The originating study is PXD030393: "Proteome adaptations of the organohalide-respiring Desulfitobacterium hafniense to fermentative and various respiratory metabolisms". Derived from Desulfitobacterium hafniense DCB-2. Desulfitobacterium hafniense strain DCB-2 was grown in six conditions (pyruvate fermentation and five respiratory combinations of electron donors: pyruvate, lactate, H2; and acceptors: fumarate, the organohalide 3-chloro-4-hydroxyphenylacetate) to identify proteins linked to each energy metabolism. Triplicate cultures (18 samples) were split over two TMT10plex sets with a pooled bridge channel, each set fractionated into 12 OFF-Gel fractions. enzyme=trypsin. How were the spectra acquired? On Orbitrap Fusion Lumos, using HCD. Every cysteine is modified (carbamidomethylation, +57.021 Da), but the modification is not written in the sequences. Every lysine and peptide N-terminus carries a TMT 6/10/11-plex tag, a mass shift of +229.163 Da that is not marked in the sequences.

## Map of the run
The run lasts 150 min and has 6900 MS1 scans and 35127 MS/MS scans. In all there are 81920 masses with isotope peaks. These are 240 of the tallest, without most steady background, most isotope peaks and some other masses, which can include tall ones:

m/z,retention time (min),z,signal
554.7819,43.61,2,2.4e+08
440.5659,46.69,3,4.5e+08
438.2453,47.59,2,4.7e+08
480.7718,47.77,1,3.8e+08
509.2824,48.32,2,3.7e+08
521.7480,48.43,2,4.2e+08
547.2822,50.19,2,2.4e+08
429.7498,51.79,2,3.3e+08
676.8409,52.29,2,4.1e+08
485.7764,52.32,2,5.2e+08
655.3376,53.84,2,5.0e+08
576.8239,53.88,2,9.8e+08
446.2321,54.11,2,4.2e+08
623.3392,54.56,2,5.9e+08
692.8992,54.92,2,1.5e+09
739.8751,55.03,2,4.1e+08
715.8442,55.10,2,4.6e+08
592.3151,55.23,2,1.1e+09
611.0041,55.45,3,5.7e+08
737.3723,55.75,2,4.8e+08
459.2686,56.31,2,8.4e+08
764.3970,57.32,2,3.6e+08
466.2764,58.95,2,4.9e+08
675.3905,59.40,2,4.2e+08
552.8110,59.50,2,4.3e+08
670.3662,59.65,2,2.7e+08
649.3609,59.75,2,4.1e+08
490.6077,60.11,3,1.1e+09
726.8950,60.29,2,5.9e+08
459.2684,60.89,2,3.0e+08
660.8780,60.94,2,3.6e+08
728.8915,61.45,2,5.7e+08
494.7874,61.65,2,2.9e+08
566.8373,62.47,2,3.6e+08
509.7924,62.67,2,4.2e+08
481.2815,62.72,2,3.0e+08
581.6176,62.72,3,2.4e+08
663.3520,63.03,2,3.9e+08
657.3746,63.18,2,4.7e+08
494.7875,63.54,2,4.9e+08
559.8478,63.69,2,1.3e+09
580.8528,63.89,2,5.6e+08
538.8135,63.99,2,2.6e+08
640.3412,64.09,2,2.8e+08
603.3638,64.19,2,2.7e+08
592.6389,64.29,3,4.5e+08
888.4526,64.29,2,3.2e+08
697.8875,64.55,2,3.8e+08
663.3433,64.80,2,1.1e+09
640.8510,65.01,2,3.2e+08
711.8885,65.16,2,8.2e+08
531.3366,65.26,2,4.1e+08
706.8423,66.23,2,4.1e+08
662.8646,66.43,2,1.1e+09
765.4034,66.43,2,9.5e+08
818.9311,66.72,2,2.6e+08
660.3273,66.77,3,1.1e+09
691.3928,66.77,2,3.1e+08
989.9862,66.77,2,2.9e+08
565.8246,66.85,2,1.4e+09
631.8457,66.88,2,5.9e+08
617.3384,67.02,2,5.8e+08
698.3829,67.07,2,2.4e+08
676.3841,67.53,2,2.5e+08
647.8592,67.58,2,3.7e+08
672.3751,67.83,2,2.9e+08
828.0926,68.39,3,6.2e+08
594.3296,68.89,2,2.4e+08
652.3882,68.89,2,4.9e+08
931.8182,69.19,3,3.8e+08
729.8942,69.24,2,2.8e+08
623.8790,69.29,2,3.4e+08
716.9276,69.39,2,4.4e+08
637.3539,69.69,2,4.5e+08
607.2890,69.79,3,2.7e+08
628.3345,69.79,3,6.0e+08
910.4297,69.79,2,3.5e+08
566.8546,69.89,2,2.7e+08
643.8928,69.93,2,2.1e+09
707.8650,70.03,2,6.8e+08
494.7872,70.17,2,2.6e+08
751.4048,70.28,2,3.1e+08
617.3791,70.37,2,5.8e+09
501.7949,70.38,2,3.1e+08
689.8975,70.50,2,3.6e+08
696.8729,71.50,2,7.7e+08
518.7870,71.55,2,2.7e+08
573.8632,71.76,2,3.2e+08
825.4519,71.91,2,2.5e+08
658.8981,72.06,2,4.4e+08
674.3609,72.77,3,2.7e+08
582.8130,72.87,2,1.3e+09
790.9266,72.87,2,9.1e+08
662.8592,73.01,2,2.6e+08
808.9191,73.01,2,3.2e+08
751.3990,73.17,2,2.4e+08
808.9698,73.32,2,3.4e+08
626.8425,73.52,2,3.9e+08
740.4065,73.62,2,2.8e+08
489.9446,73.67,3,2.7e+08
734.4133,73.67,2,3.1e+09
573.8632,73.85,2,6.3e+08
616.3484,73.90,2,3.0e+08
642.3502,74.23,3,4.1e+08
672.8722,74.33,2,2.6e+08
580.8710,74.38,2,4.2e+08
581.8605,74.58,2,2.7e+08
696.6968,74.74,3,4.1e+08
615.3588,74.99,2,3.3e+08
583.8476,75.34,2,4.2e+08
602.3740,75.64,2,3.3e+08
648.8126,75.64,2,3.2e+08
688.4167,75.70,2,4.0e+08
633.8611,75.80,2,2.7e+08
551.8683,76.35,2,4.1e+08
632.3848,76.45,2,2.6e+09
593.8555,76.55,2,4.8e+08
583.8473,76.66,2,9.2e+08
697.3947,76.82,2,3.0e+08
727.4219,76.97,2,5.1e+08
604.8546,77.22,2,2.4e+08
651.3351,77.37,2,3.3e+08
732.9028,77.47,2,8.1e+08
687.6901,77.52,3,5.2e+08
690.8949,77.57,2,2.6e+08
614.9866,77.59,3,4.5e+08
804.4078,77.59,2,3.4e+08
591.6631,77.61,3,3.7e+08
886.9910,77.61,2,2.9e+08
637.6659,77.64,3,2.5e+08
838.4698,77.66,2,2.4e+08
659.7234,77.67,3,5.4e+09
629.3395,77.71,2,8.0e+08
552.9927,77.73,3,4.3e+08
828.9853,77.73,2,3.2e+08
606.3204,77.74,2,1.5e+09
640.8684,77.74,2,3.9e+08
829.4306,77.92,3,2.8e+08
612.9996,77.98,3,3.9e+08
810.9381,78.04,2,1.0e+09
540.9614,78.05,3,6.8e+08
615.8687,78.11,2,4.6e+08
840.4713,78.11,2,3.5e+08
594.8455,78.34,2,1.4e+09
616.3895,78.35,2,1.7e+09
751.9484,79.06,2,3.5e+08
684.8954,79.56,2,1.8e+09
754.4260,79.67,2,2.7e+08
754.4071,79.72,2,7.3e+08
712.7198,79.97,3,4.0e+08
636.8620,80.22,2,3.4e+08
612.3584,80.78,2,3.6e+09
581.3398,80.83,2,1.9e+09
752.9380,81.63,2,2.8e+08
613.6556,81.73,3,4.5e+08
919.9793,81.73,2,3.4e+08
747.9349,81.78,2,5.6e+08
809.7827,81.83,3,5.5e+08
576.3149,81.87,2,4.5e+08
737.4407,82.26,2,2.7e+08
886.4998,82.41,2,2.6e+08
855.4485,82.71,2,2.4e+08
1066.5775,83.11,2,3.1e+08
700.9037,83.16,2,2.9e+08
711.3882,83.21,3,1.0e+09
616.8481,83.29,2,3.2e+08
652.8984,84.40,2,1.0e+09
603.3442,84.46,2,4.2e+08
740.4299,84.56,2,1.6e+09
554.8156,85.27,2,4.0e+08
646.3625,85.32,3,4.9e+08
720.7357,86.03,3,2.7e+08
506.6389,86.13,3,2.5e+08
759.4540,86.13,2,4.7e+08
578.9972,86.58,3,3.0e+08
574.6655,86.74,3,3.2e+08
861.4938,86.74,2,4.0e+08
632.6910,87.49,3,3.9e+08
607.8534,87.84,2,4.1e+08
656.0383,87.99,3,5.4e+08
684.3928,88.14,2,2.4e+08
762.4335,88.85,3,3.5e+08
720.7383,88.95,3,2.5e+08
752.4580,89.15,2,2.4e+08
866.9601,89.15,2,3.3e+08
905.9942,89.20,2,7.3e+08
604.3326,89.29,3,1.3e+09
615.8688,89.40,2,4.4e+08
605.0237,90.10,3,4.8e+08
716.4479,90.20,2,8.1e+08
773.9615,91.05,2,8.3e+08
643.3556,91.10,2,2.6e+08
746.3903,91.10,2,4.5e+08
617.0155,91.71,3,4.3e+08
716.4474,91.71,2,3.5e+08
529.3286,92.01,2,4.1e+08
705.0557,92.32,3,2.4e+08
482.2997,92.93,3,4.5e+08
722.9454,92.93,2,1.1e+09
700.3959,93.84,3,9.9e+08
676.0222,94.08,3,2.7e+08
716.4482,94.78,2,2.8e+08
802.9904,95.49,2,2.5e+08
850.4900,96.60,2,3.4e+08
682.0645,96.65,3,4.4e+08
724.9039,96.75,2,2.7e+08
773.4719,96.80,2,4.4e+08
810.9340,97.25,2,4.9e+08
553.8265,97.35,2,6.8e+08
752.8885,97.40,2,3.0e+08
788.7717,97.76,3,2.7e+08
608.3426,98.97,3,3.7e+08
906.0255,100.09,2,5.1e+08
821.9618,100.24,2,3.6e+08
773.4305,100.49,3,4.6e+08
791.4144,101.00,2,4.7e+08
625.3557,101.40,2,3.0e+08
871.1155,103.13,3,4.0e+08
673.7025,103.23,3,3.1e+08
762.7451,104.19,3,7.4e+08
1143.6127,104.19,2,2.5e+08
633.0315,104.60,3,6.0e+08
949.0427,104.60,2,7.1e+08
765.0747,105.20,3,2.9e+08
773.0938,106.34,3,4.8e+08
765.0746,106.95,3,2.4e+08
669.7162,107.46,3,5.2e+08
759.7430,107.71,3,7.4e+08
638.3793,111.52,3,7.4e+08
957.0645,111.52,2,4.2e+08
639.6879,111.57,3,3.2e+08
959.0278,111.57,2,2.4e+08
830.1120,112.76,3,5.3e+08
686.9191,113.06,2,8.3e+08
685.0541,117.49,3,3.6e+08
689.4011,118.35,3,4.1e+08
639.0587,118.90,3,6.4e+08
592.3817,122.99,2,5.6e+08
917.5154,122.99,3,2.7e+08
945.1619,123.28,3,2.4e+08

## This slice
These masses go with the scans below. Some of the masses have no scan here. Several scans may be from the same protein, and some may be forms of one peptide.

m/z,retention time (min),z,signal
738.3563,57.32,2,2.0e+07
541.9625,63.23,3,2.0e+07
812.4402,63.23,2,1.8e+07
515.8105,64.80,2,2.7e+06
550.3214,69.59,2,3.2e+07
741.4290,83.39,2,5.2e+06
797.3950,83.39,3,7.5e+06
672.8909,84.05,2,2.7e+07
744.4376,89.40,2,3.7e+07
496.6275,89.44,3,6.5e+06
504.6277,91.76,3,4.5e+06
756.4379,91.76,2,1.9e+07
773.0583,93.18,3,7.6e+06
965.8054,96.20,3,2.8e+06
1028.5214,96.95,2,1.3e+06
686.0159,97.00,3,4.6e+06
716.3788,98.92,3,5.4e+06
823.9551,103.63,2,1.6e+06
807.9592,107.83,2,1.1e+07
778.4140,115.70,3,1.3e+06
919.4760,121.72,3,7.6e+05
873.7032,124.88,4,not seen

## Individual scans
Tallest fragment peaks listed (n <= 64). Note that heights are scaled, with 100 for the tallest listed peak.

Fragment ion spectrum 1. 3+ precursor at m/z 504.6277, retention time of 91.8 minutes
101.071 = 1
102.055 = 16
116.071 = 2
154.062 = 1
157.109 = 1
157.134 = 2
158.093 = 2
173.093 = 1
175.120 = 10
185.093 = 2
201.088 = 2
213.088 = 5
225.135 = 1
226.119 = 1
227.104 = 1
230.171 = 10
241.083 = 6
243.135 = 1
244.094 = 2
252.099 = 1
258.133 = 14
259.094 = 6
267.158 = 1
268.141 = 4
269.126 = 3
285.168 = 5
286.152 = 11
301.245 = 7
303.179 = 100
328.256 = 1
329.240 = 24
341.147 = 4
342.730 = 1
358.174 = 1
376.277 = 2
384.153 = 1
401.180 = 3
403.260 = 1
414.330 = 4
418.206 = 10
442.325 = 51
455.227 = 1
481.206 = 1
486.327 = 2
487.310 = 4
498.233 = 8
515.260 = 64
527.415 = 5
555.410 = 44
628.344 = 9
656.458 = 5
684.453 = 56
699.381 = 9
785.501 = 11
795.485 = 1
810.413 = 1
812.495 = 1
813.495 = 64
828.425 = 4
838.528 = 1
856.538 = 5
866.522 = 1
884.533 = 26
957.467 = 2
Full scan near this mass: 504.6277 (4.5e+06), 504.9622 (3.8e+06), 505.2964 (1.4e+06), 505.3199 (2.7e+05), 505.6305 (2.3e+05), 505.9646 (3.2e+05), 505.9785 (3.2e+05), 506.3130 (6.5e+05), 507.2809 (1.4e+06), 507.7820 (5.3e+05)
Peak identities:
m/z 101.07: imm Q
m/z 102.06: imm E
m/z 157.11: y1-H2O
m/z 158.09: y1-NH3
m/z 173.09: EA-CO internal
m/z 175.12: y1
m/z 185.09: PD-CO internal
m/z 201.09: EA internal
m/z 213.09: PD internal
m/z 230.17: cleaved tag
m/z 241.08: EE-H2O internal
m/z 243.14: IE internal
m/z 244.09: DQ internal
m/z 258.13: y4++
m/z 259.09: EE internal
m/z 285.17: y2-H2O
m/z 286.15: y2-NH3
m/z 301.25: a1
m/z 303.18: y2
m/z 329.24: b1
m/z 341.15: PDQ internal
m/z 401.18: y3-NH3
m/z 414.33: a2
m/z 418.21: y3
m/z 442.33: b2
m/z 498.23: y4-NH3
m/z 515.26: y4
m/z 527.42: a3
m/z 555.41: b3
m/z 628.34: y5
m/z 656.46: a4
m/z 684.45: b4
m/z 699.38: y6
m/z 785.50: a5
m/z 795.49: b5-H2O
m/z 810.41: y7-H2O
m/z 813.50: b5
m/z 828.43: y7
m/z 856.54: a6
m/z 866.52: b6-H2O
m/z 884.53: b6
m/z 957.47: y8
Interpretation: VLIEEALPDQR (very high)

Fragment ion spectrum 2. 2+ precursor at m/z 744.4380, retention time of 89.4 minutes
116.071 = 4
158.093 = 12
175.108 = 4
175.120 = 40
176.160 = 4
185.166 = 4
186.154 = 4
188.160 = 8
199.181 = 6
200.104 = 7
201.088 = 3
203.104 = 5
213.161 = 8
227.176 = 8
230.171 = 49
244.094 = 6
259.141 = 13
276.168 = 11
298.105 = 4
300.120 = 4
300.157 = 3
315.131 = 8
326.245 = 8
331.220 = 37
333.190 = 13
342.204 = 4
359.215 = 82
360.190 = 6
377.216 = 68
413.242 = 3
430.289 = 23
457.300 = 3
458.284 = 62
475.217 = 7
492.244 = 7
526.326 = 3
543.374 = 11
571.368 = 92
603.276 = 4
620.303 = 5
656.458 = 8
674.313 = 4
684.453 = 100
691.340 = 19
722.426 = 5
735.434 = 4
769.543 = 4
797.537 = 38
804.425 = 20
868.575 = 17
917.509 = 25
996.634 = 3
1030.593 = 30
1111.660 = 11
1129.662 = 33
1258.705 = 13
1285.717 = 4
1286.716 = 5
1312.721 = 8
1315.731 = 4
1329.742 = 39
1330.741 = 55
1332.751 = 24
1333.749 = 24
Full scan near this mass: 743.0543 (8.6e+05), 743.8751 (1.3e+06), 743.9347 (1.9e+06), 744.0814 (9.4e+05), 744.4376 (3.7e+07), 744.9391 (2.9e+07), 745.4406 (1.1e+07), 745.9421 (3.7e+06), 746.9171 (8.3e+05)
Peak identities:
m/z 158.09: y1-NH3
m/z 175.11: TT-CO internal
m/z 175.12: y1
m/z 185.17: VL-CO internal
m/z 199.18: LL-CO internal
m/z 200.10: AQ internal
m/z 203.10: TT internal
m/z 213.16: VL internal
m/z 227.18: LL internal
m/z 230.17: cleaved tag
m/z 244.09: QD internal
m/z 259.14: y2-NH3
m/z 276.17: y2
m/z 315.13: AQD internal
m/z 326.25: VLL internal
m/z 331.22: a1
m/z 359.22: b1
m/z 360.19: y3-NH3
m/z 377.22: y3
m/z 430.29: a2
m/z 458.28: b2
m/z 475.22: y4-NH3
m/z 492.24: y4
m/z 543.37: a3
m/z 571.37: b3
m/z 603.28: y5-NH3
m/z 620.30: y5
m/z 656.46: a4
m/z 674.31: y6-NH3
m/z 684.45: b4
m/z 691.34: y6
m/z 735.43: precursor-H2O++
m/z 769.54: a5
m/z 797.54: b5
m/z 804.43: y7
m/z 868.58: b6
m/z 917.51: y8
m/z 996.63: b7
m/z 1030.59: y9
m/z 1111.66: b8
m/z 1129.66: y10
Interpretation: EVLLIAQDTTR (very high)

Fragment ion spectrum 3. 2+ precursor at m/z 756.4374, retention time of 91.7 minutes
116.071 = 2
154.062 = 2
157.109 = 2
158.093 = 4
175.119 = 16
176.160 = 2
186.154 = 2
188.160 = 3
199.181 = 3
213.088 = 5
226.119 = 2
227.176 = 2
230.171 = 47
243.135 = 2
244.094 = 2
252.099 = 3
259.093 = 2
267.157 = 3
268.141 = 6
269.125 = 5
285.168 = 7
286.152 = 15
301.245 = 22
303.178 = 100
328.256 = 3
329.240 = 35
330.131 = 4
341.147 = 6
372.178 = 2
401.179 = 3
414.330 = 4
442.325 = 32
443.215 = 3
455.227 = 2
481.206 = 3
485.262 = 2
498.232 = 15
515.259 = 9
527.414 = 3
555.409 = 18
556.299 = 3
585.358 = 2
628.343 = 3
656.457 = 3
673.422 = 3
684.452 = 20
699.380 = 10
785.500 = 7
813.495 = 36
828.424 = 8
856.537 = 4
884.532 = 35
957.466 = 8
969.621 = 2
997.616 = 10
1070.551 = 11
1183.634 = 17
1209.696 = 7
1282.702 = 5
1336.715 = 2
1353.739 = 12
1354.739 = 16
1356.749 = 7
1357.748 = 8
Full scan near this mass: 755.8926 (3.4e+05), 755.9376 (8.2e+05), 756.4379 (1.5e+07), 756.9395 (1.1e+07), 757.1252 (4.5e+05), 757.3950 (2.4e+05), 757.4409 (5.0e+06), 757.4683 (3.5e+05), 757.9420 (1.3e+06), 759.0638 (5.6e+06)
The same neutral mass as scan 1, at another charge and at about the same time. Shared peaks include scan 1's b6, y1, y2, y4, y5, y6, y7 and y8.
Peak identities:
m/z 157.11: y1-H2O
m/z 158.09: y1-NH3
m/z 175.12: y1
m/z 199.18: LI-CO internal
m/z 213.09: PD internal
m/z 227.18: LI internal
m/z 230.17: cleaved tag
m/z 243.14: IE internal
m/z 244.09: DQ internal
m/z 259.09: EE internal
m/z 285.17: y2-H2O
m/z 286.15: y2-NH3
m/z 301.25: a1
m/z 303.18: y2
m/z 329.24: b1
m/z 330.13: EEA internal
m/z 341.15: PDQ internal
m/z 372.18: IEE internal
m/z 401.18: y3-NH3
m/z 414.33: a2
m/z 442.33: b2
m/z 443.22: IEEA internal
m/z 485.26: LIEE internal
m/z 498.23: y4-NH3
m/z 515.26: y4
m/z 527.41: a3
m/z 555.41: b3
m/z 628.34: y5
m/z 656.46: a4
m/z 684.45: b4
m/z 699.38: y6
m/z 785.50: a5
m/z 813.50: b5
m/z 828.42: y7
m/z 856.54: a6
m/z 884.53: b6
m/z 957.47: y8
m/z 969.62: a7
m/z 997.62: b7
m/z 1070.55: y9
m/z 1183.63: y10
m/z 1209.70: b9
Interpretation: VLIEEALPDQR (very high)

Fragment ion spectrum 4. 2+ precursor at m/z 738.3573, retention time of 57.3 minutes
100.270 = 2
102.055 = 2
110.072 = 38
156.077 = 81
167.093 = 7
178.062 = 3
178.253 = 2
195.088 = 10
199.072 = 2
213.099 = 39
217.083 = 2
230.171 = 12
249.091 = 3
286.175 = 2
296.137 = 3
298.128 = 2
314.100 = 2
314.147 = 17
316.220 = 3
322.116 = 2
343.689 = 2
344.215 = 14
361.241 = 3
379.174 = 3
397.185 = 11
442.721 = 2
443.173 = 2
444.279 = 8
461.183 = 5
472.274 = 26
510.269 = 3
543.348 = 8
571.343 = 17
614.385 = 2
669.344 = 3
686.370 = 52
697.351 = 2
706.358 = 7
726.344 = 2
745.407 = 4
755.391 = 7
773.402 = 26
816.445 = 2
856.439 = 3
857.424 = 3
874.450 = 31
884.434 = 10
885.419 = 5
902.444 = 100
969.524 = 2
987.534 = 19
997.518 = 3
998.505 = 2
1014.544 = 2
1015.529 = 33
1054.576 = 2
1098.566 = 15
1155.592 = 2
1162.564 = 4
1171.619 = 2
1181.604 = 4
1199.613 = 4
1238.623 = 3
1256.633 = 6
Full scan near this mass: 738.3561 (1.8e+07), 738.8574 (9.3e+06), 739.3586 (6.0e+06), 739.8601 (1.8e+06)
Peak identities:
m/z 102.06: imm E
m/z 110.07: imm H
m/z 156.08: y1
m/z 195.09: y2-H2O
m/z 199.07: SE-H2O internal
m/z 213.10: y2
m/z 217.08: SE internal
m/z 230.17: cleaved tag
m/z 249.09: M[Oxidation]T internal
m/z 296.14: y3-H2O
m/z 314.15: y3
m/z 316.22: a1
m/z 344.22: b1
m/z 397.19: y4-CH4SO
m/z 443.17: y4-H2O
m/z 444.28: a2
m/z 461.18: y4
m/z 472.27: b2
m/z 510.27: y5-CH4SO
m/z 543.35: a3
m/z 571.34: b3
m/z 669.34: b4-NH3
m/z 686.37: b4
m/z 706.36: precursor-CH4SO++
m/z 726.34: y7-CH4SO
m/z 745.41: a5
m/z 755.39: b5-H2O
m/z 773.40: b5
m/z 874.45: a6
m/z 884.43: b6-H2O
m/z 885.42: b6-NH3
m/z 902.44: b6
m/z 987.53: a7
m/z 997.52: b7-H2O
m/z 998.51: b7-NH3
m/z 1015.53: b7
m/z 1098.57: b8-CH4SO
m/z 1162.56: b8
m/z 1199.61: b9-CH4SO
m/z 1256.63: b10-CH4SO
Interpretation: NQVDSEIM[Oxidation]TGH (very high)

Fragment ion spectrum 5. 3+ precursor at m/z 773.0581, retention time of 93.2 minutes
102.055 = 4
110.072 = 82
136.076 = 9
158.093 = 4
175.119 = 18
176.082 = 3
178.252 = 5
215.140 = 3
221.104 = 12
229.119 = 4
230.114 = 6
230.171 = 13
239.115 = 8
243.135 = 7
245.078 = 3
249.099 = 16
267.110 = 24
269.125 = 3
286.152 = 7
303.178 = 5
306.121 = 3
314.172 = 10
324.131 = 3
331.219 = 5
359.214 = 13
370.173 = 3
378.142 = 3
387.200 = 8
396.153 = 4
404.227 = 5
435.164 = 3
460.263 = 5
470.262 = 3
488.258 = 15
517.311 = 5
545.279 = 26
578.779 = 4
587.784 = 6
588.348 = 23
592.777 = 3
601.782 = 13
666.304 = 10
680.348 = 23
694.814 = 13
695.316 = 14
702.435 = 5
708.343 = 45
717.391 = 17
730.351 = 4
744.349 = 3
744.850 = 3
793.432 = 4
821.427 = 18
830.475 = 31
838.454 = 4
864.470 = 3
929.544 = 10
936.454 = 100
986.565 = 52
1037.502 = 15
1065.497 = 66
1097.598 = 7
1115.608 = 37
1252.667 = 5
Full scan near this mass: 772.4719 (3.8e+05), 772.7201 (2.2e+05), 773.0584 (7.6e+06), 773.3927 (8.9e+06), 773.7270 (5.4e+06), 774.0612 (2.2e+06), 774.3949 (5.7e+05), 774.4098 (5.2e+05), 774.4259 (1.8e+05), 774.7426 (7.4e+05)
Peak identities:
m/z 102.06: imm E
m/z 110.07: imm H
m/z 136.08: imm Y
m/z 158.09: y1-NH3
m/z 175.12: y1
m/z 215.14: LT internal
m/z 229.12: LD internal
m/z 230.11: TQ internal
m/z 230.17: cleaved tag
m/z 239.12: EH-CO internal
m/z 243.14: LE internal
m/z 245.08: DE internal
m/z 249.10: EH-H2O internal
m/z 267.11: EH internal
m/z 286.15: y2-NH3
m/z 303.18: y2
m/z 306.12: HEG-H2O internal
m/z 314.17: LEA internal
m/z 324.13: HEG internal
m/z 331.22: a1
m/z 359.21: b1
m/z 378.14: EHE-H2O internal
m/z 387.20: y3-NH3
m/z 396.15: EHE internal
m/z 404.23: y3
m/z 460.26: a2
m/z 488.26: b2
m/z 517.31: y4
m/z 545.28: b3
m/z 588.35: y5
m/z 592.78: b8-H2O++
m/z 601.78: b8++
m/z 666.30: b9++
m/z 680.35: a4
m/z 694.81: b10++
m/z 695.32: b10++ M+1
m/z 708.34: b4
m/z 717.39: y6
m/z 744.35: b11++
m/z 744.85: b11++ M+1
m/z 793.43: a5
m/z 821.43: b5
m/z 830.48: y7
m/z 929.54: y8
m/z 936.45: b6
m/z 986.57: y9
m/z 1037.50: a7
m/z 1065.50: b7
m/z 1097.60: y10-H2O
m/z 1115.61: y10
m/z 1252.67: y11
Interpretation: EEGYLDEHEGVLEALTQR (very high)

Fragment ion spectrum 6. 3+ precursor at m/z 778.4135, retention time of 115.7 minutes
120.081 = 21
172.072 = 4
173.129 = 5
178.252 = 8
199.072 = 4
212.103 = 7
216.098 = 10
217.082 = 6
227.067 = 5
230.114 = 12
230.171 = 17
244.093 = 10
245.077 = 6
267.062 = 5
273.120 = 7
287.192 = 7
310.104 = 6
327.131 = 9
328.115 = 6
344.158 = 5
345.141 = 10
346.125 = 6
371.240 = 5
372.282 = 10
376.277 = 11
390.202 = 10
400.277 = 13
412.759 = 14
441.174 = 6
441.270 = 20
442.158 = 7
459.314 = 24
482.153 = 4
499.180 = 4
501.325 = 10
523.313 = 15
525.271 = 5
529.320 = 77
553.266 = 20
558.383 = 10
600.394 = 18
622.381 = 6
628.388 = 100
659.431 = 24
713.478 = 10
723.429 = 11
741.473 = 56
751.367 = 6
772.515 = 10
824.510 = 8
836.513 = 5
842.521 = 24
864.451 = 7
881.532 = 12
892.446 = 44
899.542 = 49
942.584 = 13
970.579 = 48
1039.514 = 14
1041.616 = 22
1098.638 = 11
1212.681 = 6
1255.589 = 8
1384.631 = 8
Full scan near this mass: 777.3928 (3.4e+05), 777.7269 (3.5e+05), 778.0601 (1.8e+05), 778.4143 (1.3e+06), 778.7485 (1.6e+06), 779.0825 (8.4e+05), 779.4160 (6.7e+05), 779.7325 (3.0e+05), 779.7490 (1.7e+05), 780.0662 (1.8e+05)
Peak identities:
m/z 120.08: imm F
m/z 230.17: cleaved tag
m/z 376.28: y1
m/z 390.20: b1
m/z 459.31: y2-CH4SO
m/z 523.31: y2
m/z 525.27: a2
m/z 553.27: b2
m/z 558.38: y3-CH4SO
m/z 622.38: y3
m/z 659.43: y4-CH4SO
m/z 723.43: y4
m/z 772.52: y5-CH4SO
m/z 836.51: y5
m/z 864.45: a5
m/z 892.45: b5
m/z 1039.51: b6
m/z 1255.59: b8
m/z 1384.63: b9
Interpretation: CYPELFTDELITVM[Oxidation]K (very high)

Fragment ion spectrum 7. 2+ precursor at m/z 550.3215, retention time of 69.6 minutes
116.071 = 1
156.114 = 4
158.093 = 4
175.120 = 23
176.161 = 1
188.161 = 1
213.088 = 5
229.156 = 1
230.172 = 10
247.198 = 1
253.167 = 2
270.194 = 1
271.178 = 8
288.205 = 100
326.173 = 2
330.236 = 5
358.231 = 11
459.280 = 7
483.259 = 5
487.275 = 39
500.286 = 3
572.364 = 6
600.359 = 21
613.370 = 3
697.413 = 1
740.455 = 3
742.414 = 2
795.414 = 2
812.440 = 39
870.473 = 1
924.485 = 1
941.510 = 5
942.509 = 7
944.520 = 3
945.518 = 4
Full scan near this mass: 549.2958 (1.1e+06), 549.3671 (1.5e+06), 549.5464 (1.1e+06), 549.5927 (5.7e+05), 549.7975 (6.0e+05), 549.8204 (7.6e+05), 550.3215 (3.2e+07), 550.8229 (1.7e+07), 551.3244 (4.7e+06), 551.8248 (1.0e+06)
Peak identities:
m/z 158.09: y1-NH3
m/z 175.12: y1
m/z 213.09: PD internal
m/z 230.17: cleaved tag
m/z 270.19: y2-H2O
m/z 271.18: y2-NH3
m/z 288.21: y2
m/z 326.17: IPD internal
m/z 330.24: a1
m/z 358.23: b1
m/z 459.28: a2
m/z 483.26: y4-NH3
m/z 487.28: b2
m/z 500.29: y4
m/z 572.36: a3
m/z 600.36: b3
m/z 613.37: y5
m/z 697.41: b4
m/z 742.41: y6
m/z 795.41: b5-NH3
m/z 812.44: b5
Interpretation: QEIPDIR (very high)

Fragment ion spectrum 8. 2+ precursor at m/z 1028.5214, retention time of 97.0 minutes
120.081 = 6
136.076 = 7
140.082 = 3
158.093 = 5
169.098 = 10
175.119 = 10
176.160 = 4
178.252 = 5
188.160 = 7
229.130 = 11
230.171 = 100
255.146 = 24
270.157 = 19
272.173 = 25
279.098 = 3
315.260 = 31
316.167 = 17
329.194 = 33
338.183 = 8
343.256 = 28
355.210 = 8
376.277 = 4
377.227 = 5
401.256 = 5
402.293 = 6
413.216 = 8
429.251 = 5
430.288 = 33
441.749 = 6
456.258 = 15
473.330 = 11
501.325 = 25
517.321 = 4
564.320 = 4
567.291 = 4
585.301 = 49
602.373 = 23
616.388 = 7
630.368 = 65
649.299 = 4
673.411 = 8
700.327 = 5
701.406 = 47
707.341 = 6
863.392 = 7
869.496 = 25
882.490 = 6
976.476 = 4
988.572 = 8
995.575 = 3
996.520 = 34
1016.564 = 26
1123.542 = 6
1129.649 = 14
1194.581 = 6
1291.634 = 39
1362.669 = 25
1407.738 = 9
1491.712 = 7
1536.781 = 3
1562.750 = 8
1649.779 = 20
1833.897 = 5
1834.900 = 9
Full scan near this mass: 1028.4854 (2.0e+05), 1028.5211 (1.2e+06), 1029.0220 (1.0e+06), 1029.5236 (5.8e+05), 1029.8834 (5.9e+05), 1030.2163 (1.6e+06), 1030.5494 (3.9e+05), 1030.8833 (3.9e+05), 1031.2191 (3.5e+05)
Peak identities:
m/z 120.08: imm F
m/z 136.08: imm Y
m/z 158.09: y1-NH3
m/z 169.10: AP internal
m/z 175.12: y1
m/z 230.17: cleaved tag
m/z 255.15: y2-NH3
m/z 272.17: y2
m/z 279.10: YD internal
m/z 315.26: a1
m/z 316.17: PAF internal
m/z 343.26: b1
m/z 355.21: y3-CH4SO
m/z 402.29: a2
m/z 429.25: PAFI internal
m/z 430.29: b2
m/z 456.26: y4-CH4SO
m/z 473.33: a3
m/z 501.33: b3
m/z 585.30: y5-CH4SO
m/z 602.37: a4
m/z 630.37: b4
m/z 649.30: y5
m/z 673.41: a5
m/z 700.33: y6-CH4SO
m/z 701.41: b5
m/z 707.34: PAFIYD internal
m/z 863.39: y7-CH4SO
m/z 869.50: b7
m/z 976.48: y8-CH4SO
m/z 988.57: a8
m/z 996.52: precursor-CH4SO++
m/z 1016.56: b8
m/z 1123.54: y9-CH4SO
m/z 1129.65: b9
m/z 1194.58: y10-CH4SO
m/z 1291.63: y11-CH4SO
m/z 1362.67: y12-CH4SO
m/z 1407.74: b11
m/z 1491.71: y13-CH4SO
m/z 1536.78: b12
m/z 1562.75: y14-CH4SO
m/z 1649.78: y15-CH4SO
Interpretation: ISAEAPAFIYDETM[Oxidation]PR (very high)

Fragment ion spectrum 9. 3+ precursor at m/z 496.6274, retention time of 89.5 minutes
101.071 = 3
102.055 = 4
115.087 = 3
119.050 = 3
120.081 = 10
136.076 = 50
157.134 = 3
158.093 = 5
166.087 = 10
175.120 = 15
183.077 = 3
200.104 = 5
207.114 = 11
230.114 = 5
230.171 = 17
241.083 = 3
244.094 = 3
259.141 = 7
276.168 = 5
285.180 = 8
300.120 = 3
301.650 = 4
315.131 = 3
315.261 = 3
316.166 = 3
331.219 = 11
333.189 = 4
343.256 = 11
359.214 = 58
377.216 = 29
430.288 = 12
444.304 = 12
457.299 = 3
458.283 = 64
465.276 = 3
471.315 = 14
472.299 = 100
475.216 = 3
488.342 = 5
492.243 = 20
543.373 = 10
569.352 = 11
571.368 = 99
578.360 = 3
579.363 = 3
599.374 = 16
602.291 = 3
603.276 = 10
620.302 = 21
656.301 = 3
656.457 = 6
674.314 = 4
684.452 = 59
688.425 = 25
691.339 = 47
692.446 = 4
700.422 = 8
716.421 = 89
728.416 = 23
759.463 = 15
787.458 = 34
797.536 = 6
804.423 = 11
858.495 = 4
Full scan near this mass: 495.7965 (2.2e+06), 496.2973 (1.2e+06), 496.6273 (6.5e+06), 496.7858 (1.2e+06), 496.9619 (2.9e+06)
The same neutral mass as scan 2, in a different charge state and at about the same time. Shared peaks include that scan's b5, y1, y2, y3, y4, y5, y6 and y7.
Peak identities:
m/z 101.07: imm Q
m/z 102.06: imm E
m/z 158.09: y1-NH3
m/z 175.12: y1
m/z 200.10: AQ internal
m/z 230.17: cleaved tag
m/z 244.09: QD internal
m/z 259.14: y2-NH3
m/z 276.17: y2
m/z 301.65: y5-H2O++
m/z 315.13: AQD internal
m/z 331.22: a1
m/z 359.21: b1
m/z 377.22: y3
m/z 430.29: a2
m/z 458.28: b2
m/z 475.22: y4-NH3
m/z 492.24: y4
m/z 543.37: a3
m/z 571.37: b3
m/z 602.29: y5-H2O
m/z 603.28: y5-NH3
m/z 620.30: y5
m/z 656.46: a4
m/z 674.31: y6-NH3
m/z 684.45: b4
m/z 691.34: y6
m/z 797.54: b5
m/z 804.42: y7
Interpretation: EVLLIAQDTTR (very high)

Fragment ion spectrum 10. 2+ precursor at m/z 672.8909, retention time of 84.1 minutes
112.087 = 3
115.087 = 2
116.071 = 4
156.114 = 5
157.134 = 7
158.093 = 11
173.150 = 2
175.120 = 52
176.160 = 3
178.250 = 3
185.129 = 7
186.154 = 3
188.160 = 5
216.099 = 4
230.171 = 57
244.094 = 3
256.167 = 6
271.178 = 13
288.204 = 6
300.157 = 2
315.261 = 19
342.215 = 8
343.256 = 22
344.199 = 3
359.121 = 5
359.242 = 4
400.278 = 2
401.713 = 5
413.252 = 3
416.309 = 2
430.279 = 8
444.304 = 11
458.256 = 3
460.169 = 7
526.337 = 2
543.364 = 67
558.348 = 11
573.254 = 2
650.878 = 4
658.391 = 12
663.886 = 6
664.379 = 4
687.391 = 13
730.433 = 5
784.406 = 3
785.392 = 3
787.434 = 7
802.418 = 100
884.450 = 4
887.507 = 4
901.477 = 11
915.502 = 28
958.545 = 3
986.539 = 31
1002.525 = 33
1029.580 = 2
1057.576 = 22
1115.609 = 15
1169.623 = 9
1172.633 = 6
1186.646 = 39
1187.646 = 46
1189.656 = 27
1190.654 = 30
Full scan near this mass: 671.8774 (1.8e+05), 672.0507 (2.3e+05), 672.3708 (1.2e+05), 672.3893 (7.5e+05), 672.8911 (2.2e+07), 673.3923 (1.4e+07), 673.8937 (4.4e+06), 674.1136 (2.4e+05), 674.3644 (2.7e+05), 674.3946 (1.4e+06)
Peak identities:
m/z 112.09: imm R-NH3
m/z 157.13: LA-CO internal
m/z 158.09: y1-NH3
m/z 175.12: y1
m/z 185.13: LA internal
m/z 216.10: TN internal
m/z 230.17: cleaved tag
m/z 244.09: NE internal
m/z 256.17: LAA internal
m/z 271.18: y2-NH3
m/z 288.20: y2
m/z 300.16: DLA internal
m/z 315.26: a1
m/z 342.22: y3-NH3
m/z 343.26: b1
m/z 359.12: NED internal
m/z 359.24: y3
m/z 413.25: y4-NH3
m/z 416.31: a2
m/z 430.28: y4
m/z 444.30: b2
m/z 460.17: TNED internal
m/z 526.34: y5-NH3
m/z 543.36: y5
m/z 558.35: b3
m/z 658.39: y6
m/z 663.89: precursor-H2O++
m/z 664.38: precursor-NH3++
m/z 687.39: b4
m/z 784.41: b5-H2O
m/z 785.39: b5-NH3
m/z 787.43: y7
m/z 802.42: b5
m/z 884.45: y8-NH3
m/z 887.51: a6
m/z 901.48: y8
m/z 915.50: b6
m/z 958.55: a7
m/z 986.54: b7
m/z 1002.53: y9
m/z 1029.58: a8
m/z 1057.58: b8
Interpretation: LTNEDLAALR (very high)

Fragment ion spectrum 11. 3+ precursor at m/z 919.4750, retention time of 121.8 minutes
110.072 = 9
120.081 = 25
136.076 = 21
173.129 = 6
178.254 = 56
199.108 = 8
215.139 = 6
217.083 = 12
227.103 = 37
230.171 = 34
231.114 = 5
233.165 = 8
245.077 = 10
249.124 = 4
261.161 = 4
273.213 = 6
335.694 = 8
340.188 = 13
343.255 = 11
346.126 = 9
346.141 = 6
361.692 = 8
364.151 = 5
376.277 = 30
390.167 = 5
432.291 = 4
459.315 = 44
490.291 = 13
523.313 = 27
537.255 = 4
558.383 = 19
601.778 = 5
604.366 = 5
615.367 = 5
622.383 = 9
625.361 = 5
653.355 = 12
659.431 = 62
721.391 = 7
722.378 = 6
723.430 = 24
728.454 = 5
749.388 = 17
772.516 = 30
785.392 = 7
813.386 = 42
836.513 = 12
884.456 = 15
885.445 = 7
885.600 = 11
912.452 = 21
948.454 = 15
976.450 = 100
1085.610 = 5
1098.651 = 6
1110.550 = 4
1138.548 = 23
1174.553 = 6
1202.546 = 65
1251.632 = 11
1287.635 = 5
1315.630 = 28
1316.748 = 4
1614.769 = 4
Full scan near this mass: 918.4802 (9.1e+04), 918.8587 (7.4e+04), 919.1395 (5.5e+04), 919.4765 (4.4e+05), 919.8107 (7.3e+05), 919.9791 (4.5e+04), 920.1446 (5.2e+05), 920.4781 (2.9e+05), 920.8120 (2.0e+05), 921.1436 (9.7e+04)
Against scan 6, the neutral mass is about 423.18 Da heavier. The peaks in common include scan 6's y1, y2, y3, y4 and y5. Moved by the same mass: scan 6's b1 to 813.39 (b4 here), b2 to 976.45 (b5 here), b5 to 1315.63 (b8 here).
Peak identities:
m/z 120.08: imm F
m/z 136.08: imm Y
m/z 199.11: PE-CO internal
m/z 215.14: IT internal
m/z 217.08: TD internal
m/z 227.10: PE internal
m/z 230.17: cleaved tag
m/z 231.11: FT-H2O internal
m/z 233.17: LF-CO internal
m/z 245.08: DE internal
m/z 249.12: FT internal
m/z 261.16: LF internal
m/z 340.19: PEL internal
m/z 343.26: b1
m/z 346.13: TDE internal
m/z 346.14: FTD-H2O internal
m/z 364.15: FTD internal
m/z 376.28: y1
m/z 390.17: YPE internal
m/z 459.32: y2-CH4SO
m/z 490.29: b2
m/z 523.31: y2
m/z 558.38: y3-CH4SO
m/z 622.38: y3
m/z 625.36: a3
m/z 653.36: b3
m/z 659.43: y4-CH4SO
m/z 721.39: y10++
m/z 723.43: y4
m/z 749.39: b4-CH4SO
m/z 772.52: y5-CH4SO
m/z 785.39: a4
m/z 813.39: b4
m/z 836.51: y5
m/z 885.60: y6-CH4SO
m/z 912.45: b5-CH4SO
m/z 948.45: a5
m/z 976.45: b5
m/z 1138.55: b7-CH4SO
m/z 1174.55: a7
m/z 1202.55: b7
m/z 1251.63: b8-CH4SO
m/z 1287.64: a8
m/z 1315.63: b8
m/z 1614.77: b11-CH4SO
Interpretation: LM[Oxidation]YCYPELFTDELITVM[Oxidation]K (very high)

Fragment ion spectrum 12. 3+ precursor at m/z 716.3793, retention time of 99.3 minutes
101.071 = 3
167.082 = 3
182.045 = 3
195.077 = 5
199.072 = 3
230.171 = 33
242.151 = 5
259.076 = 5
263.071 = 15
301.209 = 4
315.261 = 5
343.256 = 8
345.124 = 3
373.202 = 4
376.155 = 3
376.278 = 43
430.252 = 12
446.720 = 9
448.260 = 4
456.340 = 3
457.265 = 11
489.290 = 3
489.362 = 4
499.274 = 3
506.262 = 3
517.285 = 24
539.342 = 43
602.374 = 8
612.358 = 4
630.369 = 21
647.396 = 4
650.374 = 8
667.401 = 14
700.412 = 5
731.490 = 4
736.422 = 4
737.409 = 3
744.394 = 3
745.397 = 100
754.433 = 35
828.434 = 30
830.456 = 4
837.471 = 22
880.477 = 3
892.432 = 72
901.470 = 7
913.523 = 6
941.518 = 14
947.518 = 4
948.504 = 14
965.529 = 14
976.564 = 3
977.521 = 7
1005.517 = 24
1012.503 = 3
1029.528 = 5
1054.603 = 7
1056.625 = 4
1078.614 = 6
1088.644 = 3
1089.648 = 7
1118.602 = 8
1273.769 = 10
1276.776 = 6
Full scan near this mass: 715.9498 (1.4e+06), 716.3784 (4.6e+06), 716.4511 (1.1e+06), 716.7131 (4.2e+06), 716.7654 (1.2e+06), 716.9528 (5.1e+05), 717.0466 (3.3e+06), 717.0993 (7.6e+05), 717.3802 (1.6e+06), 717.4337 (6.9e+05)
Peak identities:
m/z 101.07: imm Q
m/z 230.17: cleaved tag
m/z 242.15: LQ internal
m/z 263.07: DM[Oxidation] internal
m/z 301.21: b1
m/z 376.16: IDM[Oxidation] internal
m/z 376.28: y1
m/z 430.25: b2
m/z 489.29: a3
m/z 499.27: b3-H2O
m/z 506.26: y6-H2O++
m/z 517.29: b3
m/z 539.34: y2
m/z 602.37: a4
m/z 612.36: b4-H2O
m/z 630.37: b4
m/z 650.37: y3-NH3
m/z 667.40: y3
m/z 736.42: y4-H2O
m/z 737.41: y4-NH3
m/z 745.40: b5
m/z 754.43: y4
m/z 828.43: b6-CH4SO
m/z 837.47: y5-CH4SO
m/z 892.43: b6
m/z 901.47: y5
m/z 941.52: b7-CH4SO
m/z 965.53: y6-CH4SO
m/z 977.52: a7
m/z 1005.52: b7
m/z 1012.50: y6-NH3
m/z 1029.53: y6
m/z 1054.60: b8-CH4SO
m/z 1078.61: y7-CH4SO
m/z 1118.60: b8
Interpretation: AESIDM[Oxidation]ILQM[Oxidation]SQYK (very high)

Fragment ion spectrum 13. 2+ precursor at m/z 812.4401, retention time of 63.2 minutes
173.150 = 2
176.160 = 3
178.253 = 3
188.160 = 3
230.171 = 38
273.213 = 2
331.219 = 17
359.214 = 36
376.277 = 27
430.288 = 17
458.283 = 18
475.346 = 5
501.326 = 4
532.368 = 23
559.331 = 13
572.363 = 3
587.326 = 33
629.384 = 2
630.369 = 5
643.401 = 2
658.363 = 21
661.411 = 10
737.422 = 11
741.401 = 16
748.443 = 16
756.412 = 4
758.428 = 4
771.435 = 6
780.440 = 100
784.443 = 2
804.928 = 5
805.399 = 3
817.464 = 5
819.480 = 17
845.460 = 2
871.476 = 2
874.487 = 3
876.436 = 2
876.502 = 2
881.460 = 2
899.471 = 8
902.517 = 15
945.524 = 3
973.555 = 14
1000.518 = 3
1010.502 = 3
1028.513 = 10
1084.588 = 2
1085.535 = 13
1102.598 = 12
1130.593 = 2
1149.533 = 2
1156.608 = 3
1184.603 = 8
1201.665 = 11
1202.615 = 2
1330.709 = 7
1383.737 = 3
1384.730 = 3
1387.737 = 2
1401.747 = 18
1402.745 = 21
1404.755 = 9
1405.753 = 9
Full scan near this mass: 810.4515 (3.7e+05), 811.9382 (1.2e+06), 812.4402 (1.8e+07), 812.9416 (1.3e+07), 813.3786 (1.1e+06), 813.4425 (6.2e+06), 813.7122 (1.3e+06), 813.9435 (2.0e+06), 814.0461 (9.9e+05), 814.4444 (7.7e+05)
Peak identities:
m/z 230.17: cleaved tag
m/z 331.22: a1
m/z 359.21: b1
m/z 376.28: y1
m/z 430.29: a2
m/z 458.28: b2
m/z 475.35: y2
m/z 532.37: y3
m/z 559.33: a3
m/z 587.33: b3
m/z 630.37: a4
m/z 643.40: y4-H2O
m/z 658.36: b4
m/z 661.41: y4
m/z 741.40: b5-CH4SO
m/z 748.44: y5
m/z 780.44: precursor-CH4SO++
m/z 805.40: b5
m/z 819.48: y6
m/z 876.44: b6
m/z 899.47: b7-CH4SO
m/z 902.52: y7-CH4SO
m/z 973.56: y8-CH4SO
m/z 1028.51: b8-CH4SO
m/z 1085.54: b9-CH4SO
m/z 1102.60: y9-CH4SO
m/z 1149.53: b9
m/z 1184.60: b10-CH4SO
m/z 1201.67: y10-CH4SO
Interpretation: EVEAM[Oxidation]ASEGVK (very high)

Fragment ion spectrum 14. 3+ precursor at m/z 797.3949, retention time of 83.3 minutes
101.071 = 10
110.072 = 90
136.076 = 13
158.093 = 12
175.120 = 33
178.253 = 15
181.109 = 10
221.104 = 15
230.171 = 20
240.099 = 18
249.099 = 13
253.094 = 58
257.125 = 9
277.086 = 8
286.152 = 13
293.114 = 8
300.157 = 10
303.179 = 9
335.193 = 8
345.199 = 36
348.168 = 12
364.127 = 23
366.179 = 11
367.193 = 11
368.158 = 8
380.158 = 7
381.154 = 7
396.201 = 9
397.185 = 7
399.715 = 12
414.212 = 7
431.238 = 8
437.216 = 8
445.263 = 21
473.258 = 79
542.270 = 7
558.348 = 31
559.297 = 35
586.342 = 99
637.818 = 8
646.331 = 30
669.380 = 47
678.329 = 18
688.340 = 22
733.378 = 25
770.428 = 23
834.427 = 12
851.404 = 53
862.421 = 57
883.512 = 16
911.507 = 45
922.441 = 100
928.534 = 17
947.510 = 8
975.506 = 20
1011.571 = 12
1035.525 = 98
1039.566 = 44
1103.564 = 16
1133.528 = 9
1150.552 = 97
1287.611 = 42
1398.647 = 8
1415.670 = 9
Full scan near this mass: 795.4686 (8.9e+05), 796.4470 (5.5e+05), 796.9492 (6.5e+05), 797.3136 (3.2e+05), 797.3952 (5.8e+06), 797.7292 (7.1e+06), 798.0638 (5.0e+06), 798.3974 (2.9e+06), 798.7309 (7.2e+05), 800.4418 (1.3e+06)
Peak identities:
m/z 101.07: imm Q
m/z 110.07: imm H
m/z 136.08: imm Y
m/z 158.09: y1-NH3
m/z 175.12: y1
m/z 230.17: cleaved tag
m/z 253.09: HD internal
m/z 257.13: QQ internal
m/z 277.09: M[Oxidation]E internal
m/z 286.15: y2-NH3
m/z 293.11: YE internal
m/z 300.16: DIA internal
m/z 303.18: y2
m/z 345.20: b1
m/z 366.18: HDI internal
m/z 381.15: QHD internal
m/z 414.21: y3-NH3
m/z 431.24: y3
m/z 437.22: HDIA internal
m/z 445.26: a2
m/z 473.26: b2
m/z 542.27: y4-NH3
m/z 558.35: a3
m/z 559.30: y4
m/z 586.34: b3
m/z 669.38: b4-CH4SO
m/z 678.33: b9++
m/z 688.34: y5
m/z 733.38: b4
m/z 834.43: a5
m/z 851.40: y6
m/z 862.42: b5
m/z 911.51: b6-CH4SO
m/z 922.44: y7
m/z 947.51: a6
m/z 975.51: b6
m/z 1035.53: y8
m/z 1039.57: b7-CH4SO
m/z 1103.56: b7
m/z 1133.53: y9-NH3
m/z 1150.55: y9
m/z 1287.61: y10
m/z 1398.65: y11-NH3
m/z 1415.67: y11
Interpretation: DQLM[Oxidation]ELQHDIAYEQQQR (very high)

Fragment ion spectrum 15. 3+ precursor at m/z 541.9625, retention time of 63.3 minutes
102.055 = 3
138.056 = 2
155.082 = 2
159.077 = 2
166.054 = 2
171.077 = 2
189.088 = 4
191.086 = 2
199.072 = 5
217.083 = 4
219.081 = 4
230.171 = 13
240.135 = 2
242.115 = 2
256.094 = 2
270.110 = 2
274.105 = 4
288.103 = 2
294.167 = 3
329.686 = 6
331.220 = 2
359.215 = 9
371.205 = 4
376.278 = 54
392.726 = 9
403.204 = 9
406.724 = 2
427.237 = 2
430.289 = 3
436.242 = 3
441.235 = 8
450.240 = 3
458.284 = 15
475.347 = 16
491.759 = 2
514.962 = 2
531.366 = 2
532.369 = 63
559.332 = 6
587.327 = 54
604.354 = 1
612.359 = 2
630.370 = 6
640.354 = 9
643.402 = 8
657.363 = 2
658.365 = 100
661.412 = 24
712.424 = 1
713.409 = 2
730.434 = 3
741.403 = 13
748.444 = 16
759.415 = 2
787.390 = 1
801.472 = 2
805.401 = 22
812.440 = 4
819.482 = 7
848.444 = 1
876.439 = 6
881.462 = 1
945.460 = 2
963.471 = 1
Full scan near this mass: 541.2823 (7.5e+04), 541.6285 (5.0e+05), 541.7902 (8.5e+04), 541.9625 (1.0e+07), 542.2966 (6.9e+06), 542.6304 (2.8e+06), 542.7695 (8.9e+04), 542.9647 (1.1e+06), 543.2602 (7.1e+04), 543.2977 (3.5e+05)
Same neutral mass as scan 13, at another charge and at about the same time. Shared peaks include that scan's b5, b6, y1, y2, y3, y4, y5 and y6.
Peak identities:
m/z 102.06: imm E
m/z 159.08: AS internal
m/z 189.09: SE-CO internal
m/z 191.09: AM[Oxidation]-CO internal
m/z 199.07: SE-H2O internal
m/z 217.08: SE internal
m/z 219.08: AM[Oxidation] internal
m/z 230.17: cleaved tag
m/z 256.09: SEG-H2O internal
m/z 274.11: SEG internal
m/z 331.22: a1
m/z 359.22: b1
m/z 376.28: y1
m/z 430.29: a2
m/z 458.28: b2
m/z 475.35: y2
m/z 532.37: y3
m/z 559.33: a3
m/z 587.33: b3
m/z 630.37: a4
m/z 640.35: b4-H2O
m/z 643.40: y4-H2O
m/z 658.37: b4
m/z 661.41: y4
m/z 730.43: y5-H2O
m/z 741.40: b5-CH4SO
m/z 748.44: y5
m/z 787.39: b5-H2O
m/z 801.47: y6-H2O
m/z 805.40: b5
m/z 812.44: precursor++
m/z 819.48: y6
m/z 848.44: a6
m/z 876.44: b6
m/z 945.46: b7-H2O
m/z 963.47: b7
Interpretation: EVEAM[Oxidation]ASEGVK (very high)

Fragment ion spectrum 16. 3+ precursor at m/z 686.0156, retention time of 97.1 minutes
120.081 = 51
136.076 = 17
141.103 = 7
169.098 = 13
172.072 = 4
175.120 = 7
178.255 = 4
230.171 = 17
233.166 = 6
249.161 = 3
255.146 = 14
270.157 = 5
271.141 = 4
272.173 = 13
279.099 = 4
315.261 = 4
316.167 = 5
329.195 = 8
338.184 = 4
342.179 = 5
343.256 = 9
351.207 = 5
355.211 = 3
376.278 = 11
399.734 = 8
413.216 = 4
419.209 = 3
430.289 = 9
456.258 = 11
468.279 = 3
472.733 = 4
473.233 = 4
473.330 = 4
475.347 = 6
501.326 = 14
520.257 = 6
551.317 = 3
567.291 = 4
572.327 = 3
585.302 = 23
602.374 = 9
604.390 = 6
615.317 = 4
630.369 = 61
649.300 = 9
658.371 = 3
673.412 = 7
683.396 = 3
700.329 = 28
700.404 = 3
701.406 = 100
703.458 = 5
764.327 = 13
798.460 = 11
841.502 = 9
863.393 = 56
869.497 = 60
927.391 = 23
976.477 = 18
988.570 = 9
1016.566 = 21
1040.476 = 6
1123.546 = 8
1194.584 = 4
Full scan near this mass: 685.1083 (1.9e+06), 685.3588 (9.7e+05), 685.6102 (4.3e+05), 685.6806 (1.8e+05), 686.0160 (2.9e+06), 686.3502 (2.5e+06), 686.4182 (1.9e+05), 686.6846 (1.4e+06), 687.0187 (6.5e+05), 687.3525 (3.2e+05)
Same neutral mass as scan 8, in a different charge state and at about the same time. The peaks in common include scan 8's b3, b4, b5, b7, b8, y1, y2 and y5.
Peak identities:
m/z 120.08: imm F
m/z 136.08: imm Y
m/z 141.10: AP-CO internal
m/z 169.10: AP internal
m/z 175.12: y1
m/z 230.17: cleaved tag
m/z 255.15: y2-NH3
m/z 272.17: y2
m/z 279.10: YD internal
m/z 315.26: a1
m/z 316.17: PAF internal
m/z 343.26: b1
m/z 355.21: y3-CH4SO
m/z 419.21: y3
m/z 430.29: b2
m/z 456.26: y4-CH4SO
m/z 473.33: a3
m/z 501.33: b3
m/z 520.26: y4
m/z 585.30: y5-CH4SO
m/z 602.37: a4
m/z 630.37: b4
m/z 649.30: y5
m/z 673.41: a5
m/z 683.40: b5-H2O
m/z 700.33: y6-CH4SO
m/z 701.41: b5
m/z 764.33: y6
m/z 798.46: b6
m/z 841.50: a7
m/z 863.39: y7-CH4SO
m/z 869.50: b7
m/z 927.39: y7
m/z 976.48: y8-CH4SO
m/z 988.57: a8
m/z 1016.57: b8
m/z 1040.48: y8
m/z 1123.55: y9-CH4SO
m/z 1194.58: y10-CH4SO
Interpretation: ISAEAPAFIYDETM[Oxidation]PR (very high)

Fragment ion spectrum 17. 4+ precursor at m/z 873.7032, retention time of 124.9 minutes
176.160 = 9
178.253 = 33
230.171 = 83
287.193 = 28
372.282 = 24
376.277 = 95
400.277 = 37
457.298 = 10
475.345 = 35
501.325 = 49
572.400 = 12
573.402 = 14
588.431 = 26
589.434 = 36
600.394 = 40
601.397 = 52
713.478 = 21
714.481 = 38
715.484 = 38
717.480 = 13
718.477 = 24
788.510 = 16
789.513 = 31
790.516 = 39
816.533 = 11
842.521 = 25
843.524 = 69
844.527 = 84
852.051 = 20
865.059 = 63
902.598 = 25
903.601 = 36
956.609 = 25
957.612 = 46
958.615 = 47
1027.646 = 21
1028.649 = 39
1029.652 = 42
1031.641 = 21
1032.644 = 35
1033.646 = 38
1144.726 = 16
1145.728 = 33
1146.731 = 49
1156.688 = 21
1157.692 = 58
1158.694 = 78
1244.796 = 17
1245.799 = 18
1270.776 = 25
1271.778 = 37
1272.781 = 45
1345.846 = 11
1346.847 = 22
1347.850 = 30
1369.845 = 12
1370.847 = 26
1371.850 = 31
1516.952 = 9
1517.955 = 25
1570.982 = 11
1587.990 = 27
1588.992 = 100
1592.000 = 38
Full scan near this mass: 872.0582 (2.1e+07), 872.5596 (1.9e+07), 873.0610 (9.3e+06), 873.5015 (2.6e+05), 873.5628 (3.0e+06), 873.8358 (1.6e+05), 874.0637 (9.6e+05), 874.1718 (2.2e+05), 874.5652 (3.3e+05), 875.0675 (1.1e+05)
Peak identities: -
Interpretation: not identified

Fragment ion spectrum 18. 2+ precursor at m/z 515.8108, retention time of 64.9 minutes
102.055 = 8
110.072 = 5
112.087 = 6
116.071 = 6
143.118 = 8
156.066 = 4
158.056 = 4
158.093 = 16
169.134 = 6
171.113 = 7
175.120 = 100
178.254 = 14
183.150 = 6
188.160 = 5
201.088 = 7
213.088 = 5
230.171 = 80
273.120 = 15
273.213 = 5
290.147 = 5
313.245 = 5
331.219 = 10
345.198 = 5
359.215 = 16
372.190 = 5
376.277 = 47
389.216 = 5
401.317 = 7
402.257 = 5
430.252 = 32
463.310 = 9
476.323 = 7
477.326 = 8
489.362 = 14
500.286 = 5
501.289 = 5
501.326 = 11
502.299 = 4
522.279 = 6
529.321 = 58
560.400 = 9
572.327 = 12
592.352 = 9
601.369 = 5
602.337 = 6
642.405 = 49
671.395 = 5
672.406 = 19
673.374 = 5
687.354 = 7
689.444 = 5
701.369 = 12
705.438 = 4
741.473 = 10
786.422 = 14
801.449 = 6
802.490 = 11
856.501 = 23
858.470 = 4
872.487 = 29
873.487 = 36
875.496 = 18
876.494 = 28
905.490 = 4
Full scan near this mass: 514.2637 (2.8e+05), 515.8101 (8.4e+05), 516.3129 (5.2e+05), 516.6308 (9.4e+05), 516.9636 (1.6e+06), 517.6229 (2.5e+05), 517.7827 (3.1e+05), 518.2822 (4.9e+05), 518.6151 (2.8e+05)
Peak identities:
m/z 102.06: imm E
m/z 112.09: imm R-NH3
m/z 143.12: AV-CO internal
m/z 158.09: y1-NH3
m/z 171.11: AV internal
m/z 175.12: y1
m/z 230.17: cleaved tag
m/z 273.12: y2-NH3
m/z 290.15: y2
m/z 331.22: a1
m/z 359.22: b1
m/z 372.19: y3-NH3
m/z 389.22: y3
m/z 402.26: a2
m/z 430.25: b2
m/z 501.33: a3
m/z 502.30: y4
m/z 529.32: b3
m/z 601.37: y5
m/z 642.41: b4
m/z 672.41: y6
m/z 741.47: b5
m/z 856.50: b6
Interpretation: EAVLVDR (very high)

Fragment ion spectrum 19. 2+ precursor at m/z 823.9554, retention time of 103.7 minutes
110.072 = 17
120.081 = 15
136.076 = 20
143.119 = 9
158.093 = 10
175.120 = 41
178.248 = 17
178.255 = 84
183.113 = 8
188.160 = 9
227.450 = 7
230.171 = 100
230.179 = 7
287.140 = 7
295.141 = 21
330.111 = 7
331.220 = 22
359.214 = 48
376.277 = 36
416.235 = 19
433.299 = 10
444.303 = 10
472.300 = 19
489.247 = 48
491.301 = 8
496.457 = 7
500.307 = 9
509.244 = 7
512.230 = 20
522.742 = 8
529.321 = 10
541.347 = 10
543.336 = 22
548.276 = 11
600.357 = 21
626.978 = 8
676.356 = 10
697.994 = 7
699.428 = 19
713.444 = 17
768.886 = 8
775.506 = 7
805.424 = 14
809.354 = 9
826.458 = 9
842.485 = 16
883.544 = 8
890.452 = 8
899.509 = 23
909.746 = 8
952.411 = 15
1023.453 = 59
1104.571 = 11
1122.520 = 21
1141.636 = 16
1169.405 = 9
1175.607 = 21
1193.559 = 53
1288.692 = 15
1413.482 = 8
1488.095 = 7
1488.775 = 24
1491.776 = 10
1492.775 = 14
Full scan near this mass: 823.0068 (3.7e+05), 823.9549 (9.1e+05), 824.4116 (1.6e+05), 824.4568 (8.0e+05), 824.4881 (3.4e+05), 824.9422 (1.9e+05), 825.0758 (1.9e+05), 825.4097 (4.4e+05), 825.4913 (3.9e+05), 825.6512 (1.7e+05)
Peak identities:
m/z 158.09: y1-NH3
m/z 175.12: y1
m/z 230.17: cleaved tag
m/z 331.22: a1
m/z 359.21: b1
m/z 444.30: a2
m/z 472.30: b2
m/z 489.25: y3-NH3
m/z 543.34: b3
m/z 600.36: b4
m/z 713.44: b5
m/z 805.42: y6
m/z 842.49: b6
m/z 899.51: b7
m/z 1104.57: y9
m/z 1141.64: b9
m/z 1175.61: y10
m/z 1288.69: y11
Interpretation: EIAGIEGIEW[Dioxidation]IR (high)

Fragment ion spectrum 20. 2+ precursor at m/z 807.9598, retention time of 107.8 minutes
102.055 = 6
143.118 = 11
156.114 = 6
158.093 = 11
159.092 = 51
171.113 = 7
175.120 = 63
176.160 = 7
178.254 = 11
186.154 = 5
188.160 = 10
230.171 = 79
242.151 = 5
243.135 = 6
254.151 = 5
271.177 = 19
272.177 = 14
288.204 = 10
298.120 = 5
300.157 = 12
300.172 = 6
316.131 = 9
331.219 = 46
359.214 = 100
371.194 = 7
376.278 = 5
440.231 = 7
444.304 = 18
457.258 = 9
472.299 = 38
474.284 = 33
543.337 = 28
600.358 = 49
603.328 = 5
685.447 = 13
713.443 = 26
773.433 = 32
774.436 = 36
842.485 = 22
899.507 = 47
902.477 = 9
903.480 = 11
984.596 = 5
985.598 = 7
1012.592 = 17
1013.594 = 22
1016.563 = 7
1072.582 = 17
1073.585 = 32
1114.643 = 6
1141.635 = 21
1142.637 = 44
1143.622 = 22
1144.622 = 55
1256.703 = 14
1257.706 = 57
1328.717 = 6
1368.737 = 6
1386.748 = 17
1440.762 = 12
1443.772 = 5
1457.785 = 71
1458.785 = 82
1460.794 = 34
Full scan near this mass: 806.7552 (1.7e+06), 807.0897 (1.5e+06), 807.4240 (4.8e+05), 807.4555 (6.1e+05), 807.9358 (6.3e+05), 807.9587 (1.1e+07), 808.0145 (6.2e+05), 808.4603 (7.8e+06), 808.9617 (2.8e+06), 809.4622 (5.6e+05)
Against scan 19, the neutral mass is about 31.99 Da lighter. The peaks in common include that scan's b2, b3, b4, b5, b6, b7, b9 and y1. Shifted by that mass: that scan's y6 to 773.43, y9 to 1072.58, y10 to 1143.62, y11 to 1256.70.
Peak identities:
m/z 102.06: imm E
m/z 143.12: GI-CO internal
m/z 158.09: y1-NH3
m/z 159.09: imm W
m/z 171.11: GI internal
m/z 175.12: y1
m/z 230.17: cleaved tag
m/z 242.15: IAG internal
m/z 243.14: IE internal
m/z 271.18: y2-NH3
m/z 272.18: WI-CO internal
m/z 288.20: y2
m/z 298.12: EW-H2O internal
m/z 300.16: GIE internal
m/z 300.17: WI internal
m/z 316.13: EW internal
m/z 331.22: a1
m/z 359.21: b1
m/z 371.19: AGIE internal
m/z 444.30: a2
m/z 457.26: y3-NH3
m/z 472.30: b2
m/z 474.28: y3
m/z 543.34: b3
m/z 600.36: b4
m/z 603.33: y4
m/z 685.45: a5
m/z 713.44: b5
m/z 773.43: y6
m/z 842.49: b6
m/z 899.51: b7
m/z 902.48: y7
m/z 984.60: a8
m/z 1012.59: b8
m/z 1072.58: y9
m/z 1141.64: b9
m/z 1143.62: y10
m/z 1256.70: y11
Interpretation: EIAGIEGIEWIR (very high)

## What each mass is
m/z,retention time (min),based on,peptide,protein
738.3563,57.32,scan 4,NQVDSEIM[Oxidation]TGH,rimO
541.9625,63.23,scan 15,EVEAM[Oxidation]ASEGVK,rimO
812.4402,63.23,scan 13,EVEAM[Oxidation]ASEGVK,rimO
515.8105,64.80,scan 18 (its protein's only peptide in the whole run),EAVLVDR,Nudix hydrolase domain-containing protein (B8FRS9) (rests on one peptide)
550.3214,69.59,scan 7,QEIPDIR,rimO
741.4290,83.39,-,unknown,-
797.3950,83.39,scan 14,DQLM[Oxidation]ELQHDIAYEQQQR,rimO
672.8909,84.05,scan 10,LTNEDLAALR,"Transcriptional regulator, GntR family (B8G0U5)"
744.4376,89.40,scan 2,EVLLIAQDTTR,rimO
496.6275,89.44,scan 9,EVLLIAQDTTR,rimO
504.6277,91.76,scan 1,VLIEEALPDQR,rimO
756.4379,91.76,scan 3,VLIEEALPDQR,rimO
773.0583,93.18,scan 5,EEGYLDEHEGVLEALTQR,"Transcriptional regulator, GntR family (B8G0U5)"
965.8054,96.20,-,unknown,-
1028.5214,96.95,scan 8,ISAEAPAFIYDETM[Oxidation]PR,rimO
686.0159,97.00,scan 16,ISAEAPAFIYDETM[Oxidation]PR,rimO
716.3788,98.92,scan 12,AESIDM[Oxidation]ILQM[Oxidation]SQYK,rimO
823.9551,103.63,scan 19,EIAGIEGIEW[Dioxidation]IR,a variant or close relative of rimO
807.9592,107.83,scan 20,EIAGIEGIEWIR,a variant or close relative of rimO
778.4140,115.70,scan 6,CYPELFTDELITVM[Oxidation]K,rimO
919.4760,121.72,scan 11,LM[Oxidation]YCYPELFTDELITVM[Oxidation]K,rimO
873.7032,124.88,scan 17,unknown,-

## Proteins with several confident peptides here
- Scans 1, 2, 3, 4, 6, 7, 8, 9, 11, 12, 13, 14, 15, 16, 19 and 20: 11 peptides of Ribosomal protein uS12 methylthiotransferase RimO (rimO, Q24W37) or of its close relatives.
- Scans 5 and 10: 2 peptides of Transcriptional regulator, GntR family (Dhaf_0297, B8G0U5). These scans cover residues 101-110 and 173-190 of its 220 residues.